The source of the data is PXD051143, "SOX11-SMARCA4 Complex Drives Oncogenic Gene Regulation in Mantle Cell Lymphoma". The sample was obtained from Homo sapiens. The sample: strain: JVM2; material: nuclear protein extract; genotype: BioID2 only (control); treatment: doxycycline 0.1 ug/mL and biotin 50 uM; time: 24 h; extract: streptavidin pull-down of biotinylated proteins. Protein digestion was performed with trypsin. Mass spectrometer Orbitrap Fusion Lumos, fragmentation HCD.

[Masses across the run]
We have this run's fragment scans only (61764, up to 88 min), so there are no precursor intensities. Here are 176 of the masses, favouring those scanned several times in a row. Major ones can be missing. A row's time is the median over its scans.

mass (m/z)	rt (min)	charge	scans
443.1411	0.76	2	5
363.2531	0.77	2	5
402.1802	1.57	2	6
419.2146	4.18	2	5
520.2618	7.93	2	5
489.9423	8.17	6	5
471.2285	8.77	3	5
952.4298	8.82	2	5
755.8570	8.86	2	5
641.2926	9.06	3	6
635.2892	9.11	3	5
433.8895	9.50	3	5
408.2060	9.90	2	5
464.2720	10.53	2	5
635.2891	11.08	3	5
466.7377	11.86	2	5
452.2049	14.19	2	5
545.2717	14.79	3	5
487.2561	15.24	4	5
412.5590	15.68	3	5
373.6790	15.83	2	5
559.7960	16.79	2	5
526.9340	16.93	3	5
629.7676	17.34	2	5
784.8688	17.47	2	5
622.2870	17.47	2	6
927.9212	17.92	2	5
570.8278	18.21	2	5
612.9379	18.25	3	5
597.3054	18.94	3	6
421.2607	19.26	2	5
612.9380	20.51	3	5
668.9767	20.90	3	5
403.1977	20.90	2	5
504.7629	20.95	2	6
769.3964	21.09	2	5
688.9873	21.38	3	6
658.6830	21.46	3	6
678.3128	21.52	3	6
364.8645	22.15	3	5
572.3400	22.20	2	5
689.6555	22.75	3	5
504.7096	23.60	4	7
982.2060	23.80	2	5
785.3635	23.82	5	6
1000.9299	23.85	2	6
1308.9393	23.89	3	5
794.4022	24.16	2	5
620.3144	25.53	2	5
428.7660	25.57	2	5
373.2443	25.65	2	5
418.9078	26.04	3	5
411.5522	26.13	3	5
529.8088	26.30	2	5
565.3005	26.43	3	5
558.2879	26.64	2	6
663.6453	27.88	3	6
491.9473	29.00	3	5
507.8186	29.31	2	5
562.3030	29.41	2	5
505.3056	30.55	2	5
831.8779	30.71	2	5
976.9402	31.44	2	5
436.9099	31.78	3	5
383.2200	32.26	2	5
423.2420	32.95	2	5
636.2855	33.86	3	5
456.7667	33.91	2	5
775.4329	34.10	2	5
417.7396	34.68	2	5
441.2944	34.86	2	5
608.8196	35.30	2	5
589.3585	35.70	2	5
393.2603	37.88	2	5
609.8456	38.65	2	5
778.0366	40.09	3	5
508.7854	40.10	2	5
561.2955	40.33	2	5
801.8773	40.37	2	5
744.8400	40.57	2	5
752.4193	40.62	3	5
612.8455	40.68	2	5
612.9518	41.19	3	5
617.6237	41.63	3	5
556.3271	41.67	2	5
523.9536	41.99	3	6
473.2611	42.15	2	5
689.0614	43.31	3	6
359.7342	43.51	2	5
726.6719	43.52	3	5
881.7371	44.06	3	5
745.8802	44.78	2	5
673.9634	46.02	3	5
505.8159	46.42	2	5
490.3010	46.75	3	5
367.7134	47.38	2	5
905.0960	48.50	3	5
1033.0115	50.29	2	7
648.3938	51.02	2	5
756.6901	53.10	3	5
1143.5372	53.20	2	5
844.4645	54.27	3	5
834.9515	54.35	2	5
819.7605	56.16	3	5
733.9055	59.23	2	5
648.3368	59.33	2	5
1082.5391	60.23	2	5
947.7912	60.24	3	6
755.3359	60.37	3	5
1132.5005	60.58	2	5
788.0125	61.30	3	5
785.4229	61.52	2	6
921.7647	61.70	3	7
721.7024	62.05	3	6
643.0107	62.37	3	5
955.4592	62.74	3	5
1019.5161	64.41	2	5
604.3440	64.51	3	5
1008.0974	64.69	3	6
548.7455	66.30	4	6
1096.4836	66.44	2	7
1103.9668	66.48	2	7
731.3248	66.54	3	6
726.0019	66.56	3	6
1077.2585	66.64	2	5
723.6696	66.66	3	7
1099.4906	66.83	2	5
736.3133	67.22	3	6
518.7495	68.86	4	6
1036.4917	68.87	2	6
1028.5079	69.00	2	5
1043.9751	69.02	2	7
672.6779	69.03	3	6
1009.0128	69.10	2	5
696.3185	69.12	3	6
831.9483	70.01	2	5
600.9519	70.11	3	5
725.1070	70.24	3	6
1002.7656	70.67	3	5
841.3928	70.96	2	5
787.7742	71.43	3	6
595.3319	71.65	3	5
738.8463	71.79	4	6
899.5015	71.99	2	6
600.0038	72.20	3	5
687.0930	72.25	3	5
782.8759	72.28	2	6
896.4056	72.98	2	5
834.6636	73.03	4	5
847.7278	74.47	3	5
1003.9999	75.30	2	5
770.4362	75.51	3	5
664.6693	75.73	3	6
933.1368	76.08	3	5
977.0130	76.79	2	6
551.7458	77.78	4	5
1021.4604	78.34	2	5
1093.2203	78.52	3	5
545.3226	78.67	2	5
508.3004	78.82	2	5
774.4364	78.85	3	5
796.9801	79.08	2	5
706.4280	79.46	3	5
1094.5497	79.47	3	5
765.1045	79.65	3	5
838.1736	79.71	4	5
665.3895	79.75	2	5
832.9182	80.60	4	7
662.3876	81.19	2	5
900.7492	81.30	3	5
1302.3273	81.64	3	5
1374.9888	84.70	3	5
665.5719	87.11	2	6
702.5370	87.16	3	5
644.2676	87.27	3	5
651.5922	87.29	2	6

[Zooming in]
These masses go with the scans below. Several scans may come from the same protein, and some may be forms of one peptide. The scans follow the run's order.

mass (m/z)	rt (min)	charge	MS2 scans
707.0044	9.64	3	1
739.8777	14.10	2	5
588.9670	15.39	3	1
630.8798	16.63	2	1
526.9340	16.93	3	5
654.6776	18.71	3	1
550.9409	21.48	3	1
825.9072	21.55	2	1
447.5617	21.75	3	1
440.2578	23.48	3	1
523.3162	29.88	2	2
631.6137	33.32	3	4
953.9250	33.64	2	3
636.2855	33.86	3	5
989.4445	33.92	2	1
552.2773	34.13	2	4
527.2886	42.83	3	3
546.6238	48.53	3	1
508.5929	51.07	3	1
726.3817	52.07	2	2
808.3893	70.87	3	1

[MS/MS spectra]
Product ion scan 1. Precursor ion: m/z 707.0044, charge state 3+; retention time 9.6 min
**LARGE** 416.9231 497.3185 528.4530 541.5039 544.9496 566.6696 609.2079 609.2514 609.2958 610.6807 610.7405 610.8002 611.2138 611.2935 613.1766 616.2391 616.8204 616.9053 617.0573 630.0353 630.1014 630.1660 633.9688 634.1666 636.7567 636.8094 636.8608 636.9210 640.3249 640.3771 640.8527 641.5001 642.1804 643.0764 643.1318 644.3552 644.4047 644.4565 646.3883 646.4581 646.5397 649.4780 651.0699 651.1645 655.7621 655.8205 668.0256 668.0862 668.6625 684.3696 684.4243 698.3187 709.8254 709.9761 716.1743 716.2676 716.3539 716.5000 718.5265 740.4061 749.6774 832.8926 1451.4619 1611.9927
Best match: not identified

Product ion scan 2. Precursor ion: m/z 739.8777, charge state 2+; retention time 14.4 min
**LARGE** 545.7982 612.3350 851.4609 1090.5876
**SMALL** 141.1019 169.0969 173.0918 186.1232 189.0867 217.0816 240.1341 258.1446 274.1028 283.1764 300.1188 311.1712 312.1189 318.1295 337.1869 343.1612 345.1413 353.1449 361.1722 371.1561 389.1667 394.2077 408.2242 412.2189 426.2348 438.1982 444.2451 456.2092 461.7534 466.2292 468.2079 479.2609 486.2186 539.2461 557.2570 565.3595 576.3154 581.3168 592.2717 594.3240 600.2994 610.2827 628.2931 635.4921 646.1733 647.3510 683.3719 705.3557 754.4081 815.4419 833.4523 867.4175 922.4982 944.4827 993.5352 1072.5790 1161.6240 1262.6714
Best match: SETAPAAPAAPAPAEK 80%; alternatively SETAPAAPAAAPPAEK 15%
More than one peptide fits the precursor and some of the fragments.
Source protein: Histone H1.4 (H1-4, P10412), if the peptide is right
Fragment ions, taking the likeliest candidate:
* 851.46 = y9
* 1090.59 = y12
* 545.80 = y12(2+)
* 612.34 = y6
* 371.16 = b4-H2O
* 300.12 = b3-H2O
* 922.50 = y10
* 240.13 = int(APA)
* 318.13 = b3
* 444.25 = y4
* 993.54 = y11
* 217.08 = b2
* 610.28 = b7-H2O
* 683.37 = y7
* 426.23 = y9(2+)
* 628.29 = b7
* 169.10 = int(AP)
* 461.75 = y10(2+)
* 389.17 = b4
* 1161.62 = y13
* 581.32 = y13(2+)
* 754.41 = y8
* 539.25 = b6-H2O
* 408.22 = int(PAAPA)
* 479.26 = int(PAAPAA)
* 557.26 = b6
* 311.17 = int(APAA)
* 1262.67 = y14
* 189.09 = a2
* 600.30 = a7
* 141.10 = int(AP-CO)
* 361.17 = a4
* 337.19 = int(PAAP)
* 466.23 = int(PAPAE)
* 1072.58 = y12-H2O
* 867.42 = b10
* 468.21 = b5-H2O
* 258.14 = y2-H2O
* 594.32 = y6-H2O
* 173.09 = int(TA)
* 833.45 = y9-H2O
* 486.22 = b5

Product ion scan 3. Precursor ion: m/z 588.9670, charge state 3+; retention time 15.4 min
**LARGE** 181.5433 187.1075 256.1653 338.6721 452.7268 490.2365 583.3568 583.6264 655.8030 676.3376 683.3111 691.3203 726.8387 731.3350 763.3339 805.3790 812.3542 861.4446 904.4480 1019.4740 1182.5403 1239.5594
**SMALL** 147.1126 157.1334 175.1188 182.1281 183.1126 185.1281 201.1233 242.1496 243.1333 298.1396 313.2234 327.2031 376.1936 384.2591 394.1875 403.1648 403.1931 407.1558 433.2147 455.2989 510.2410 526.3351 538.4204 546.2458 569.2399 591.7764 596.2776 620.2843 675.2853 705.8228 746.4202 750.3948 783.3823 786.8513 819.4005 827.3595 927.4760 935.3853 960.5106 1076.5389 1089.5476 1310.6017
Best match: KALAAAGYDVEK(cm)NNSR 75%; alternatively another sequence or form 25%
Source protein: Histone H1.4 (H1-4, P10412) (or a close relative), if the peptide is right
Fragment ions:
* 805.38 = y6
* 861.44 = b9
* 676.34 = y5
* 490.24 = y4
* 1019.47 = y8
* 1239.56 = y10
* 583.36 = b7
* 904.45 = y7
* 655.80 = y11(2+)
* 726.84 = y13(2+)
* 256.17 = int(ALA)
* 338.67 = y5(2+)
* 1182.54 = y9
* 452.73 = y7(2+)
* 691.32 = y12(2+)
* 175.12 = y1
* 1310.60 = y11
* 455.30 = b5
* 620.28 = y10(2+)
* 376.19 = y3
* 185.13 = int(AL)
* 510.24 = y8(2+)
* 746.42 = b8
* 960.51 = b10
* 783.38 = y14(2+)
* 407.16 = int(AGYD)
* 327.20 = int(ALAA)
* 183.11 = b2-NH3
* 526.34 = b6
* 384.26 = b4
* 157.13 = int(AL-CO)
* 591.78 = y9(2+)
* 394.19 = y6-H2O(2+)
* 1089.55 = b11
* 403.19 = y6(2+)
* 313.22 = b3
* 182.13 = b2-H2O

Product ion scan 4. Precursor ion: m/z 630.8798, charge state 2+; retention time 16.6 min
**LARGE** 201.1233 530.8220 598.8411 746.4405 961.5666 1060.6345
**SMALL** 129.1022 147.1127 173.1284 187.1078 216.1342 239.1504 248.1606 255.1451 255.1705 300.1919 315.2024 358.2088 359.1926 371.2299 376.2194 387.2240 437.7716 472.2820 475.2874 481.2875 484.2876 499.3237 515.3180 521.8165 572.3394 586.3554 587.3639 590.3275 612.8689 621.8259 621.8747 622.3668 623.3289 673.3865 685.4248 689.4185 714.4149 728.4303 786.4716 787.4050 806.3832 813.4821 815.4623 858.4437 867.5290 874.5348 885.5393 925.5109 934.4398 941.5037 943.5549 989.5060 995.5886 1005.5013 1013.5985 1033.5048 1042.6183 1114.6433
Best match: SLVSKGTLVQTK 99%
Source protein: Histone H1.4 (H1-4, P10412) (or a close relative)
Fragment ions:
* 961.57 = y9
* 746.44 = y7
* 530.82 = y10(2+)
* 201.12 = b2
* 1060.63 = y10
* 173.13 = a2
* 481.29 = y9(2+)
* 874.53 = y8
* 621.87 = precursor-H2O(2+)
* 216.13 = int(SK)
* 248.16 = y2
* 129.10 = y1-H2O
* 300.19 = b3
* 437.77 = y8(2+)
* 885.54 = b9
* 376.22 = y3
* 475.29 = y4
* 1013.60 = b10
* 786.47 = b8
* 387.22 = b4
* 359.19 = y3-NH3
* 587.36 = y11(2+)
* 147.11 = y1
* 689.42 = y6
* 521.82 = y10-H2O(2+)
* 358.21 = y3-H2O
* 943.55 = y9-H2O
* 728.43 = y7-H2O
* 472.28 = y9-H2O(2+)
* 187.11 = int(VS)
* 315.20 = int(VSK)
* 622.37 = precursor-NH3(2+)
* 1114.64 = b11
* 995.59 = b10-H2O
* 673.39 = b7
* 1042.62 = y10-H2O
* 867.53 = b9-H2O
* 371.23 = int(GTLV)
* 515.32 = b5
* 572.34 = b6

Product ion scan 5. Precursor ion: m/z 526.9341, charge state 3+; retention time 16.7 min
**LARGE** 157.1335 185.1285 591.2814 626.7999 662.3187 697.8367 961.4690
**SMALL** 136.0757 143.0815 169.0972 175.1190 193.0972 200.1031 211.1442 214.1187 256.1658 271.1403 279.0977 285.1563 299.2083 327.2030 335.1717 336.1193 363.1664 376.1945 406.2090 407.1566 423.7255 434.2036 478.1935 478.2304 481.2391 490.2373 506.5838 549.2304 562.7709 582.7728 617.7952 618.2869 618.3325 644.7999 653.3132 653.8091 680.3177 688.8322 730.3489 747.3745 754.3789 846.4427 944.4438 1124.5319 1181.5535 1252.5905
Best match: ALAAAGYDVEKNNSR 99%
Source protein: Histone H1.4 (H1-4, P10412) (or a close relative)
Fragment ions:
* 697.84 = y13(2+)
* 626.80 = y11(2+)
* 662.32 = y12(2+)
* 157.13 = a2
* 591.28 = y10(2+)
* 185.13 = b2
* 961.47 = b10
* 747.37 = y6
* 846.44 = y7
* 256.17 = b3
* 1181.55 = y10
* 562.77 = y9(2+)
* 490.24 = y4
* 481.24 = y8(2+)
* 143.08 = int(AA)
* 1124.53 = y9
* 1252.59 = y11
* 407.16 = int(AGYD)
* 336.12 = int(GYD)
* 136.08 = immonium Y
* 688.83 = y13-H2O(2+)
* 327.20 = b4
* 423.73 = y7(2+)
* 214.12 = int(AAA)
* 271.14 = int(AAAG)
* 754.38 = y14(2+)
* 653.81 = y12-NH3(2+)
* 376.19 = y3
* 944.44 = y8-NH3
* 617.80 = y11-H2O(2+)
* 200.10 = int(AAG)
* 363.17 = int(AAGY)
* 299.21 = a4
* 730.35 = y6-NH3
* 618.29 = y11-NH3(2+)
* 653.31 = y12-H2O(2+)
* 175.12 = y1
* 279.10 = int(YD)
* 582.77 = y10-NH3(2+)

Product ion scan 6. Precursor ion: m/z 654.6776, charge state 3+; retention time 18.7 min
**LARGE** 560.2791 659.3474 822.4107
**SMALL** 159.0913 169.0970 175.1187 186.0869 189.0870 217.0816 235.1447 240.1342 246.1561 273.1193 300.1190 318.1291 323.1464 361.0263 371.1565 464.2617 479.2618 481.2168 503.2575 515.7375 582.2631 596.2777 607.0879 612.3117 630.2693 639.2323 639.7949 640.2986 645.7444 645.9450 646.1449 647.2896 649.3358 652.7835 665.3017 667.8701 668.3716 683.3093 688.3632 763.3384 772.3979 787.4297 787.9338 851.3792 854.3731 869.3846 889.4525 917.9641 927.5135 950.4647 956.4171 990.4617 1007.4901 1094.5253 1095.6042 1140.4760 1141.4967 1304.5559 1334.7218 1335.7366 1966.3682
Best match: SETAPAAPAAPAPAEK(cm)TPVK 35%; alternatively another sequence or form 65%
Source protein: Histone H1.4 (H1-4, P10412), if the peptide is right
Fragment ions:
* 1095.60 = y10
* 927.51 = y8
* 300.12 = b3-H2O
* 668.37 = y13(2+) isotope
* 1335.74 = y13 isotope
* 464.26 = y8(2+)
* 667.87 = y13(2+)
* 1334.72 = y13
* 189.09 = a2
* 318.13 = b3
* 787.43 = y16(2+)
* 371.16 = b4-H2O
* 217.08 = b2

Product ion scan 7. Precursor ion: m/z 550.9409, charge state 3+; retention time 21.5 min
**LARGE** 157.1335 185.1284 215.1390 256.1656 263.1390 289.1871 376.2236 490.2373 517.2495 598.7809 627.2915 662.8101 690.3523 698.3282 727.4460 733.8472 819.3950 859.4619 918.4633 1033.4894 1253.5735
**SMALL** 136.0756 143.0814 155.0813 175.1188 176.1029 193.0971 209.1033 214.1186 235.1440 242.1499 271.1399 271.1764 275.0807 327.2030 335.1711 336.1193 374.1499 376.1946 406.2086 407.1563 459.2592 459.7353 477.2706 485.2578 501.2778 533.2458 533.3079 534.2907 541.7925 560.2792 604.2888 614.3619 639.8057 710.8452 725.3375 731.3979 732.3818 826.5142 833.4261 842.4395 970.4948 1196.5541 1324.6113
Best match: no confident match

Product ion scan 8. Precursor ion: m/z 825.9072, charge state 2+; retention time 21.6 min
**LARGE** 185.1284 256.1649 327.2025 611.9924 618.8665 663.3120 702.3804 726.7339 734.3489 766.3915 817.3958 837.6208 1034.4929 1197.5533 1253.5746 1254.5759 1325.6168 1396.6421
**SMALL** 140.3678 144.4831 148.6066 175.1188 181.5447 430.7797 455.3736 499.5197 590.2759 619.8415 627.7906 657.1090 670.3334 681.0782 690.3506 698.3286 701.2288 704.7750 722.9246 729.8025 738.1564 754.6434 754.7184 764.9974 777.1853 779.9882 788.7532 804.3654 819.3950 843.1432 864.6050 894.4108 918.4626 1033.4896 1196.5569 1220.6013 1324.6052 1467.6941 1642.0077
Against scan 5, the neutral mass is about 72.02 Da heavier. Recurring here: scan 5's b2, b3, b4 and y1. Shifted by that mass: that scan's y6 to 819.40, y7 to 918.46, y9 to 1196.56, y10 to 1253.57, y11 to 1324.61.
Best match: ALAAAGYDVEK(lac)NNSR 70%; alternatively another sequence or form 30%
Source protein: Histone H1.4 (H1-4, P10412) (or a close relative), if the peptide is right
Fragment ions:
* 256.16 = b3
* 1253.57 = y10
* 185.13 = b2
* 817.40 = precursor-NH3(2+)
* 327.20 = b4
* 1033.49 = y8
* 1324.61 = y11
* 819.40 = y6
* 1196.56 = y9
* 175.12 = y1
* 918.46 = y7
* 698.33 = y12(2+)
* 690.35 = y5

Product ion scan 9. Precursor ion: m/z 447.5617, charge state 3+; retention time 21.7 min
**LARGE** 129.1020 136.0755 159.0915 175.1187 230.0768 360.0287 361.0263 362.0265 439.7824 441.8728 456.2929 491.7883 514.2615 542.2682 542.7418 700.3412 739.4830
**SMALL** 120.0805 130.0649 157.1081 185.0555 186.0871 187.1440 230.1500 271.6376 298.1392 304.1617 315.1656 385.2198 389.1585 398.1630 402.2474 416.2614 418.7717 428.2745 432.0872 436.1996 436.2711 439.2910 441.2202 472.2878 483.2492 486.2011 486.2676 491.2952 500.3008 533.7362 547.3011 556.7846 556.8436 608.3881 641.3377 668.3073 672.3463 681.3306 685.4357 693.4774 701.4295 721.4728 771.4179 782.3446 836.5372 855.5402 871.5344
Best match: RLDEWVTHER 99%
Source protein: Histone acetyltransferase KAT5 (KAT5, Q92993)
Fragment ions:
* 542.27 = y4
* 175.12 = y1
* 514.26 = b4
* 700.34 = b5
* 159.09 = immonium W
* 441.22 = y3
* 641.34 = y5
* 385.22 = b3
* 271.64 = y4(2+)
* 157.11 = y1-H2O
* 486.27 = a4
* 672.35 = a5
* 304.16 = y2

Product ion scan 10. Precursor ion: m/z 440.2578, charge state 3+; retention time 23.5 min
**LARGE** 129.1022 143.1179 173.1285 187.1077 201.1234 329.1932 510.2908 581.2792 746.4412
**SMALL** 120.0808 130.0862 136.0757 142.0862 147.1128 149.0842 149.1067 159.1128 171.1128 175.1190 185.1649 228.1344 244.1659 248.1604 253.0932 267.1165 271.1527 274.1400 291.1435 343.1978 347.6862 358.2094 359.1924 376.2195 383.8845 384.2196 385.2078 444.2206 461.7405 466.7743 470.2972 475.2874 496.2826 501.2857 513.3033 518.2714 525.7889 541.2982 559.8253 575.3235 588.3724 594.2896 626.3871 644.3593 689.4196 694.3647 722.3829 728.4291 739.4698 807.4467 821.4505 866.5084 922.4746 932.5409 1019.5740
Relative to scan 4, the neutral mass is about 58.01 Da heavier. The peaks in common include that scan's b2, y1, y2, y3, y4, y6 and y7. Shifted by that mass, divided by the ion's charge: scan 4's y8 to 932.54, y8(2+) to 466.77, y9 to 1019.57, y9(2+) to 510.29, y10(2+) to 559.83.
Best match: SLVSK(cm)GTLVQTK 75%; alternatively another sequence or form 25%
Source protein: Histone H1.4 (H1-4, P10412) (or a close relative), if the peptide is right
Fragment ions:
* 173.13 = a2
* 746.44 = y7
* 510.29 = y9(2+)
* 201.12 = b2
* 129.10 = y1-H2O
* 559.83 = y10(2+)
* 466.77 = y8(2+)
* 475.29 = y4
* 147.11 = y1
* 248.16 = y2
* 1019.57 = y9
* 932.54 = y8
* 689.42 = y6
* 359.19 = y3-NH3
* 376.22 = y3
* 588.37 = y5
* 358.21 = y3-H2O
* 728.43 = y7-H2O
* 501.29 = y9-H2O(2+)
* 130.09 = y1-NH3

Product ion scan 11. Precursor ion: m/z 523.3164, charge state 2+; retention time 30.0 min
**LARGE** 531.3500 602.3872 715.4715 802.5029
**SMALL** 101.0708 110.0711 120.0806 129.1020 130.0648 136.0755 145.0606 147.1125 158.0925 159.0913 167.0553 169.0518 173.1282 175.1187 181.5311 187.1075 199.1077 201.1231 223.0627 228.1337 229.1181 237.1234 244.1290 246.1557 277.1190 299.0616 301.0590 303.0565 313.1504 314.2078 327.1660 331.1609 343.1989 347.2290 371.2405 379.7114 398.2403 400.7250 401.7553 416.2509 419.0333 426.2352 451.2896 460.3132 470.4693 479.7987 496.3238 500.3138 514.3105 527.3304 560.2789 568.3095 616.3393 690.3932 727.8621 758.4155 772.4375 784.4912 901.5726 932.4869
Best match: SGVSLAALK(lac)K 75%; alternatively another sequence or form 25%
Source protein: Histone H1.4 (H1-4, P10412) (or a close relative), if the peptide is right
Fragment ions:
* 802.50 = y7
* 602.39 = y5
* 715.47 = y6
* 531.35 = y4
* 451.29 = y8(2+)
* 201.12 = int(SL)
* 244.13 = b3
* 401.76 = y7(2+)
* 347.23 = y2
* 129.10 = y1-H2O
* 331.16 = b4
* 460.31 = y3
* 313.15 = b4-H2O
* 147.11 = y1
* 187.11 = int(VS)
* 145.06 = b2
* 514.31 = precursor-H2O(2+)
* 173.13 = int(SL-CO)
* 901.57 = y8
* 568.31 = b7-H2O
* 479.80 = y9(2+)
* 426.24 = b5-H2O
* 314.21 = int(LK(lac))
* 784.49 = y7-H2O
* 343.20 = int(SLAA)

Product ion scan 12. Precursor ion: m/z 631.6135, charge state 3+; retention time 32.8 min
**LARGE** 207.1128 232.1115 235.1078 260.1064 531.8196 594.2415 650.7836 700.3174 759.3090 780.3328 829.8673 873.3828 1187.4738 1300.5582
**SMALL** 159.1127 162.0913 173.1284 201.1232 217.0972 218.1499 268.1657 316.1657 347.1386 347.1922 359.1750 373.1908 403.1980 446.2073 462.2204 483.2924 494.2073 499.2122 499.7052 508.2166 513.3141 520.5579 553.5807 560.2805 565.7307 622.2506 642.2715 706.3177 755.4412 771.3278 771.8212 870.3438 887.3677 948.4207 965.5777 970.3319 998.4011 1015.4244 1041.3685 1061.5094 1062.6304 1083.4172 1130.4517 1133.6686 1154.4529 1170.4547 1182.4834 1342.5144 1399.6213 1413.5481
Best match: FSVC(cam)VLGDQQHC(cam)DEAK 99%
Source protein: Large ribosomal subunit protein uL1 (RPL10A, P62906)
Fragment ions:
* 780.33 = y13(2+)
* 650.78 = y11(2+)
* 700.32 = y12(2+)
* 1187.47 = y10
* 594.24 = y10(2+)
* 829.87 = y14(2+)
* 1300.56 = y11
* 260.11 = int(VC(cam))
* 873.38 = y15(2+)
* 235.11 = b2
* 207.11 = a2
* 759.31 = y6
* 232.11 = int(VC(cam)-CO)
* 316.17 = b3-H2O
* 218.15 = y2
* 622.25 = y5
* 771.82 = y13-NH3(2+)
* 217.10 = b2-H2O
* 1130.45 = y9
* 1015.42 = y8
* 1399.62 = y12
* 359.18 = int(VC(cam)V)
* 887.37 = y7
* 520.56 = y13(3+)
* 347.14 = int(SVC(cam))
* 373.19 = int(C(cam)VL)
* 771.33 = y13-H2O(2+)
* 998.40 = y8-NH3
* 565.73 = y9(2+)
* 499.71 = y8-NH3(2+)
* 508.22 = y8(2+)
* 347.19 = y3
* 446.21 = int(SVC(cam)V)
* 462.22 = y4
* 642.27 = y11-NH3(2+)
* 499.21 = y8-H2O(2+)
* 201.12 = y2-NH3
* 870.34 = y7-NH3
* 1170.45 = y10-NH3
* 494.21 = b4
* 553.58 = y14(3+)
Probable second peptide in the scan: KAPPLLEGAPLR/2 at m/z 631.38, with y5 513.31, y7 755.44, y9 965.58, y10 1062.63, y11 1133.67

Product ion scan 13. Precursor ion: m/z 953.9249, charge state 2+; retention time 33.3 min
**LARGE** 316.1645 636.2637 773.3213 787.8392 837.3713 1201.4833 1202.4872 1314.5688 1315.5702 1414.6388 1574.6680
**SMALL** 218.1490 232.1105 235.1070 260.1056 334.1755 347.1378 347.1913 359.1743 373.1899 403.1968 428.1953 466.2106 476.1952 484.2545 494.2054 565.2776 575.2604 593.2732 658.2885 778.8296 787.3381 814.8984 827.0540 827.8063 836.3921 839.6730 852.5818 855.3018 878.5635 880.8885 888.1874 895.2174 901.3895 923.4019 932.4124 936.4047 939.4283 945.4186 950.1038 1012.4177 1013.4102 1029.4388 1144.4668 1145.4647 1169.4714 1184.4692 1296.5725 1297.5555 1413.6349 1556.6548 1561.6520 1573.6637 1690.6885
Best match: unidentified

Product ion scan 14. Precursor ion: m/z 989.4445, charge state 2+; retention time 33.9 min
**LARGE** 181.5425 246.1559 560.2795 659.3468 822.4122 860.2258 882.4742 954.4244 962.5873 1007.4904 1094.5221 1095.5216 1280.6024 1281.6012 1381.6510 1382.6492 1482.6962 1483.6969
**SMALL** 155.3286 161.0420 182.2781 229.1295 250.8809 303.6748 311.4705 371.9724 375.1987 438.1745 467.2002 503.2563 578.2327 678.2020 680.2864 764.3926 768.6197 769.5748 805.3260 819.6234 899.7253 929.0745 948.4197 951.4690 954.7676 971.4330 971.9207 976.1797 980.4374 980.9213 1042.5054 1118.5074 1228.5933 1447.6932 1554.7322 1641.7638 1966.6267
Best match: not identified

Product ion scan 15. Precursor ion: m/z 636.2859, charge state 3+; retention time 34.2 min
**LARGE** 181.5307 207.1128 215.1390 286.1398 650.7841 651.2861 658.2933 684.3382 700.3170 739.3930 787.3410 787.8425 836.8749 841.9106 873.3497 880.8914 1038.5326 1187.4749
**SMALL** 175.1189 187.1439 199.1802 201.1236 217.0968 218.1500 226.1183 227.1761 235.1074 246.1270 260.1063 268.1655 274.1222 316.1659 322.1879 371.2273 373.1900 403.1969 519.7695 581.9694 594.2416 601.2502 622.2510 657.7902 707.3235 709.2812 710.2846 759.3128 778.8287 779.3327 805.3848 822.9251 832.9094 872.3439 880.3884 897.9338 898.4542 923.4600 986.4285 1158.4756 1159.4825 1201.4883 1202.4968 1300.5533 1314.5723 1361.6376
Against scan 12, the neutral mass is about 14.02 Da heavier. Recurring here: scan 12's y2, y5, y6, y10, y10(2+), y11, y11(2+) and y12(2+). Moved by the same mass, divided by the ion's charge: scan 12's y13(2+) to 787.34, y14(2+) to 836.87, y15(2+) to 880.39.
Best match: FSVC(pam)VLGDQQHC(cam)DEAK 90%
Source protein: Large ribosomal subunit protein uL1 (RPL10A, P62906)
Fragment ions:
* 787.84 = y13(2+) isotope
* 787.34 = y13(2+)
* 651.29 = y11(2+) isotope
* 207.11 = a2
* 650.78 = y11(2+)
* 286.14 = int(LGD)
* 700.32 = y12(2+)
* 836.87 = y14(2+)
* 1187.47 = y10
* 880.89 = y15(2+) isotope
* 594.24 = y10(2+)
* 235.11 = b2
* 1300.55 = y11
* 316.17 = b3-H2O
* 218.15 = y2
* 880.39 = y15(2+)
* 779.33 = y13-NH3(2+) isotope
* 217.10 = b2-H2O
* 373.19 = int(VC(pam)V)
* 201.12 = y2-NH3
* 759.31 = y6
* 622.25 = y5
* 778.83 = y13-NH3(2+)

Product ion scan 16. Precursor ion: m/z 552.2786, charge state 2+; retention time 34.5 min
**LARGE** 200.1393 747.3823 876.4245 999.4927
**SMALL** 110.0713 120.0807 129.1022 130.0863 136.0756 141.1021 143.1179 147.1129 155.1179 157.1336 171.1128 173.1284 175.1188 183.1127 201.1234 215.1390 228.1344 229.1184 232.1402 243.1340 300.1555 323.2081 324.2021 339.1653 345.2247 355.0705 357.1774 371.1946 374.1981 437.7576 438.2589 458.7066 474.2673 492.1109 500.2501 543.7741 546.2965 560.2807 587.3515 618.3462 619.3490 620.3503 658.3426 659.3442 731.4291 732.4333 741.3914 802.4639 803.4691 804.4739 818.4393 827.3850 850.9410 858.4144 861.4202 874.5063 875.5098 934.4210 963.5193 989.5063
Best match: NIEC(cam)IELGR 99%
Source protein: Histone acetyltransferase KAT5 (KAT5, Q92993)
Fragment ions:
* 876.42 = y7
* 200.14 = a2
* 747.38 = y6
* 228.13 = b2
* 474.27 = y4
* 858.41 = y7-H2O
* 587.35 = y5
* 345.22 = y3
* 357.18 = b3
* 175.12 = y1
* 232.14 = y2
* 215.14 = int(IE-CO)
* 989.51 = y8
* 243.13 = int(IE)
* 143.12 = int(LG-CO)
* 171.11 = int(LG)
* 339.17 = b3-H2O
* 374.20 = y6(2+)
Probable second peptide in the scan: DLAALEDKVK/2 at m/z 551.31, with y1 147.11, b2 229.12, b3 300.16, b4 371.19, y5 618.35, y6 731.43, y7 802.46

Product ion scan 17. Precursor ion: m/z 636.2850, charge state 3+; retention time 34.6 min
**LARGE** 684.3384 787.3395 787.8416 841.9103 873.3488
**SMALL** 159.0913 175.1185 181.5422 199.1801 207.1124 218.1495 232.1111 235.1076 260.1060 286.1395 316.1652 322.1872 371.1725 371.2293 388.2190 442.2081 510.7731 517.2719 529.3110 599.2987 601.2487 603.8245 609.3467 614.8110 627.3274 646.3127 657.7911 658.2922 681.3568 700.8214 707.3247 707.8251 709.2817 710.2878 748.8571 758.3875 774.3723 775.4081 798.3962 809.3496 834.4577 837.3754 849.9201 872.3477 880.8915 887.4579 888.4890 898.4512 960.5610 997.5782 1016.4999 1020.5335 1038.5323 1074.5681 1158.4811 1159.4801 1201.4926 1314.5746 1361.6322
Best match: no peptide assigned

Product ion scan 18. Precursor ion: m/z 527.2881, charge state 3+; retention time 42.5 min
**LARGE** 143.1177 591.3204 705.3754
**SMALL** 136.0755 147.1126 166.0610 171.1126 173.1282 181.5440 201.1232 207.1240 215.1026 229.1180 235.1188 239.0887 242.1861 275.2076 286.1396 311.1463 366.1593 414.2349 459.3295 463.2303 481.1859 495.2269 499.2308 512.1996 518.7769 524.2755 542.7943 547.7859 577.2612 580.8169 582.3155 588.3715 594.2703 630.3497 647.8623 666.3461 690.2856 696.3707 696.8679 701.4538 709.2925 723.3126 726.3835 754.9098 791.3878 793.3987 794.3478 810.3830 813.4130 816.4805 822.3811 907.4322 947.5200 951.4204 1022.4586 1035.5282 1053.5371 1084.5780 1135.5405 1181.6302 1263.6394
Best match: AVDIPHMDIEALKK 99%
Source protein: Large ribosomal subunit protein uL1 (RPL10A, P62906)
Fragment ions:
* 591.32 = y10(2+)
* 705.38 = y12(2+)
* 143.12 = a2
* 947.52 = y8
* 542.79 = y9(2+)
* 171.11 = b2
* 1181.63 = y10
* 647.86 = y11(2+)
* 201.12 = int(DI-CO)
* 235.12 = int(PH)
* 816.48 = y7
* 286.14 = b3
* 1084.58 = y9
* 754.91 = y13(2+)
* 147.11 = y1
* 582.32 = y10-H2O(2+)
* 275.21 = y2
* 701.45 = y6
* 696.87 = y12-NH3(2+)
* 696.37 = y12-H2O(2+)
* 723.31 = int(PHMDIE)
* 594.27 = int(PHMDI)
* 229.12 = int(DI)
* 481.19 = int(PHMD)
* 588.37 = y5
* 463.23 = int(DIPH)
* 459.33 = y4
* 207.12 = int(PH-CO)
* 242.19 = int(LK)
* 215.10 = int(VD)
* 366.16 = int(PHM)

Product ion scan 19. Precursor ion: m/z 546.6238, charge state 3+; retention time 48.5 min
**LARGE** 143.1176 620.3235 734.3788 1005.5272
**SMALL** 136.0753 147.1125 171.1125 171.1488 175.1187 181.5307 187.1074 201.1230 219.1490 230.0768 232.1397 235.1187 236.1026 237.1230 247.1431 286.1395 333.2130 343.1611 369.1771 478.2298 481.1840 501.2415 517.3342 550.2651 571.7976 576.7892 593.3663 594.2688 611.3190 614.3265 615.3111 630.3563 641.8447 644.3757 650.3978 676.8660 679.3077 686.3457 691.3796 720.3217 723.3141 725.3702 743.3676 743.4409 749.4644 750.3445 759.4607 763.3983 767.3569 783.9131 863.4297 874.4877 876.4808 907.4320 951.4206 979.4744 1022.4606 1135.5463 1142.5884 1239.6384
Compared with scan 18, the neutral mass is about 58.01 Da heavier. The peaks in common include scan 18's b2, b3 and y1. Shifted by that mass: that scan's y2 to 333.21, y4 to 517.33, y6 to 759.46, y7 to 874.49, y8 to 1005.53.
Best match: AVDIPHMDIEALK(cm)K 70%; alternatively another sequence or form 30%
Source protein: Large ribosomal subunit protein uL1 (RPL10A, P62906), if the peptide is right
Fragment ions:
* 620.32 = y10(2+)
* 734.38 = y12(2+)
* 143.12 = a2
* 1005.53 = y8
* 571.80 = y9(2+)
* 171.11 = b2
* 1239.64 = y10
* 235.12 = int(PH)
* 874.49 = y7
* 676.87 = y11(2+)
* 286.14 = b3
* 1142.59 = y9
* 783.91 = y13(2+)
* 147.11 = y1
* 611.32 = y10-H2O(2+)
* 333.21 = y2
* 517.33 = y4
* 725.37 = y12-H2O(2+)
* 759.46 = y6
* 481.18 = int(PHMD)
* 594.27 = int(PHMDI)
* 723.31 = int(PHMDIE)

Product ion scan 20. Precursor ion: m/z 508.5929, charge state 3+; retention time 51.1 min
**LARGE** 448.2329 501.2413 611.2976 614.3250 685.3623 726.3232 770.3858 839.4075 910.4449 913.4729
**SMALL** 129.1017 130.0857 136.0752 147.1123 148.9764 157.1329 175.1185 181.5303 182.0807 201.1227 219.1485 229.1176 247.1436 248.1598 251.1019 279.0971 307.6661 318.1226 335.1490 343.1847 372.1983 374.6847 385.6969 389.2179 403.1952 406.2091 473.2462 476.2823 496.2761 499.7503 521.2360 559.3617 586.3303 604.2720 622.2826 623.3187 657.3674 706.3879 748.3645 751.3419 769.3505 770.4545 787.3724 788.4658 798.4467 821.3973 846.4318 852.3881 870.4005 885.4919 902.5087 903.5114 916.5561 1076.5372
Best match: RSGAELALDYLC(cam)R 99%
Source protein: Protein cholesin (CHLSN, Q9BRJ6)
Fragment ions:
* 726.32 = y5
* 685.36 = b7
* 614.33 = b6
* 501.24 = b5
* 611.30 = y4
* 839.41 = y6
* 448.23 = y3
* 913.47 = b9
* 910.44 = y7
* 657.37 = a7
* 136.08 = immonium Y
* 335.15 = y2
* 175.12 = y1
* 586.33 = a6
* 798.45 = b8
* 201.12 = int(LD-CO)
* 251.10 = int(DY-CO)
* 343.18 = b7(2+)
* 229.12 = int(LD)
* 1076.54 = b10
* 318.12 = y2-NH3
* 473.25 = a5
* 307.67 = b6(2+)
* 372.20 = b4
* 770.45 = a8
* 279.10 = int(DY)
* 821.40 = y6-H2O

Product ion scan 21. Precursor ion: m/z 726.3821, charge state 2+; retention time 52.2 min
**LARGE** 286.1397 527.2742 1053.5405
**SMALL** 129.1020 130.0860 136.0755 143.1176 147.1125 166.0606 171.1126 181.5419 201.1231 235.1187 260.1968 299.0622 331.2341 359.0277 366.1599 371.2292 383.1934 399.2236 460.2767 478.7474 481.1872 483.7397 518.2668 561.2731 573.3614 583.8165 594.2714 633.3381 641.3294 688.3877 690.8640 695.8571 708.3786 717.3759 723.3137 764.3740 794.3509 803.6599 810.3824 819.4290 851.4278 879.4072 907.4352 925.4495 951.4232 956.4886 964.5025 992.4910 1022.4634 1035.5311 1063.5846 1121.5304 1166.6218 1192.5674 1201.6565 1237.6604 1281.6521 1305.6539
Compared with scan 18, the neutral mass is about 128.09 Da lighter. Shared peaks include scan 18's b2, b3 and y1. Moved by the same mass: scan 18's y4 to 331.23 (y3 here), y5 to 460.28 (y4 here), y6 to 573.36 (y5 here), y7 to 688.39 (y6 here), y8 to 819.43 (y7 here).
Best match: AVDIPHMDIEALK 99%
Source protein: Large ribosomal subunit protein uL1 (RPL10A, P62906)
Fragment ions:
* 1053.54 = y9
* 286.14 = b3
* 527.27 = y9(2+)
* 819.43 = y7
* 1192.57 = b11
* 956.49 = y8
* 478.75 = y8(2+)
* 371.23 = a4
* 1281.65 = y11
* 171.11 = b2
* 583.82 = y10(2+)
* 641.33 = y11(2+)
* 147.11 = y1
* 1121.53 = b10
* 143.12 = a2
* 573.36 = y5
* 688.39 = y6
* 235.12 = int(PH)
* 723.31 = int(PHMDIE)
* 1035.53 = y9-H2O
* 1305.65 = b12
* 129.10 = y1-H2O
* 594.27 = int(PHMDI)
* 399.22 = b4
* 331.23 = y3
* 130.09 = y1-NH3
* 260.20 = y2
* 1166.62 = y10
* 717.38 = precursor-H2O(2+)
* 518.27 = y9-H2O(2+)
* 879.41 = b8
* 633.34 = b6
* 992.49 = b9
* 481.19 = int(PHMD)
* 764.37 = b7
* 690.86 = y12(2+)
* 460.28 = y4
* 561.27 = b10(2+)
* 366.16 = int(PHM)

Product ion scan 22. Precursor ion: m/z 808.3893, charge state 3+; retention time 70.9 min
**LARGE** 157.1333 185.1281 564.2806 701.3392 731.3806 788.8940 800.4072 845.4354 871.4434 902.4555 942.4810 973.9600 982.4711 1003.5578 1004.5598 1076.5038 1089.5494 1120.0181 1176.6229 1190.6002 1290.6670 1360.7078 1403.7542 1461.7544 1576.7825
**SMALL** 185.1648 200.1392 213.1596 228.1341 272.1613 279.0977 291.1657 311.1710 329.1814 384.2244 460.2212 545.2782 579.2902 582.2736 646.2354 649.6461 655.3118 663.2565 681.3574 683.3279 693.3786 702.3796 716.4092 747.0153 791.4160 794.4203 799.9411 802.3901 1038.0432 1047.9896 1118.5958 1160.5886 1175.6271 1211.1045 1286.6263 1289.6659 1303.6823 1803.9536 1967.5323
Best match: ALSGMC(cam)NIDTGLTFAAVHC(cam)LSGK 99%
Source protein: Ribonucleases P/MRP protein subunit POP1 (POP1, Q99575)
Fragment ions:
* 982.47 = y18(2+)
* 1120.02 = y21(2+)
* 788.89 = y15(2+)
* 701.34 = y6
* 1190.60 = y11
* 902.46 = y17(2+)
* 942.48 = y9
* 1089.55 = y10
* 845.44 = y16(2+)
* 871.44 = y8
* 157.13 = a2
* 1576.78 = y15
* 1076.50 = y20(2+)
* 731.38 = y14(2+)
* 185.13 = b2
* 1461.75 = y14
* 800.41 = y7
* 564.28 = y5
* 1360.71 = y13
* 973.96 = y18-NH3(2+)
* 1047.99 = y19(2+)
* 228.13 = int(NI)
* 747.02 = y21(3+)
* 311.17 = b4-H2O
* 329.18 = b4
* 1303.68 = y12
* 545.28 = y10(2+)
* 272.16 = b3
* 291.17 = y3
* 802.39 = precursor-H2O(3+)
* 200.14 = int(NI-CO)
* 460.22 = b5
* 683.33 = y6-H2O

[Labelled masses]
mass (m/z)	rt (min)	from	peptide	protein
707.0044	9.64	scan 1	no label	-
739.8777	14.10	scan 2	SETAPAAPAAPAPAEK (uncertain)	H1-4, if the peptide is right
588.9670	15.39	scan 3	KALAAAGYDVEK(cm)NNSR (uncertain)	H1-4 (or a close relative), if the peptide is right
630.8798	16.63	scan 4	SLVSKGTLVQTK	H1-4 (or a close relative)
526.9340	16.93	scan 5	ALAAAGYDVEKNNSR	H1-4 (or a close relative)
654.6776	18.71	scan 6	SETAPAAPAAPAPAEK(cm)TPVK (only a guess)	H1-4, if the peptide is right
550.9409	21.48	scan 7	no label	-
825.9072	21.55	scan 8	ALAAAGYDVEK(lac)NNSR (uncertain)	H1-4 (or a close relative), if the peptide is right
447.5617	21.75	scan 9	RLDEWVTHER	KAT5
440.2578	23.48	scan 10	SLVSK(cm)GTLVQTK (uncertain)	H1-4 (or a close relative), if the peptide is right
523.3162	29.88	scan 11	SGVSLAALK(lac)K (uncertain)	H1-4 (or a close relative), if the peptide is right
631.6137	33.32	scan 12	FSVC(cam)VLGDQQHC(cam)DEAK	RPL10A
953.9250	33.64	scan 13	no label	-
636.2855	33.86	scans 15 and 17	FSVC(pam)VLGDQQHC(cam)DEAK	RPL10A
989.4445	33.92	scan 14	no label	-
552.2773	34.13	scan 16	NIEC(cam)IELGR	KAT5
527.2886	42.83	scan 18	AVDIPHMDIEALKK	RPL10A
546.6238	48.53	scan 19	AVDIPHMDIEALK(cm)K (uncertain)	RPL10A, if the peptide is right
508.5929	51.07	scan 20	RSGAELALDYLC(cam)R	CHLSN
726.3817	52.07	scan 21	AVDIPHMDIEALK	RPL10A
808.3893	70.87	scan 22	ALSGMC(cam)NIDTGLTFAAVHC(cam)LSGK	POP1

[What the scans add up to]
- Scans 4 and 5: 2 peptides of Histone H1.4 (H1-4, P10412). These scans cover residues 65-79 and 86-97 of its 219 residues. Each could also come from a close relative. Scans 2, 3, 6, 8, 10 and 11 may belong here too.
- Scans 9 and 16: 2 peptides of Histone acetyltransferase KAT5 (KAT5, Q92993). These scans cover residues 53-62 and 231-239 of its 513 residues.
- Scans 12, 15, 18 and 21: 3 peptides of Large ribosomal subunit protein uL1 (RPL10A, P62906). These scans cover residues 63-92 of its 217 residues. Scan 19 may belong here too.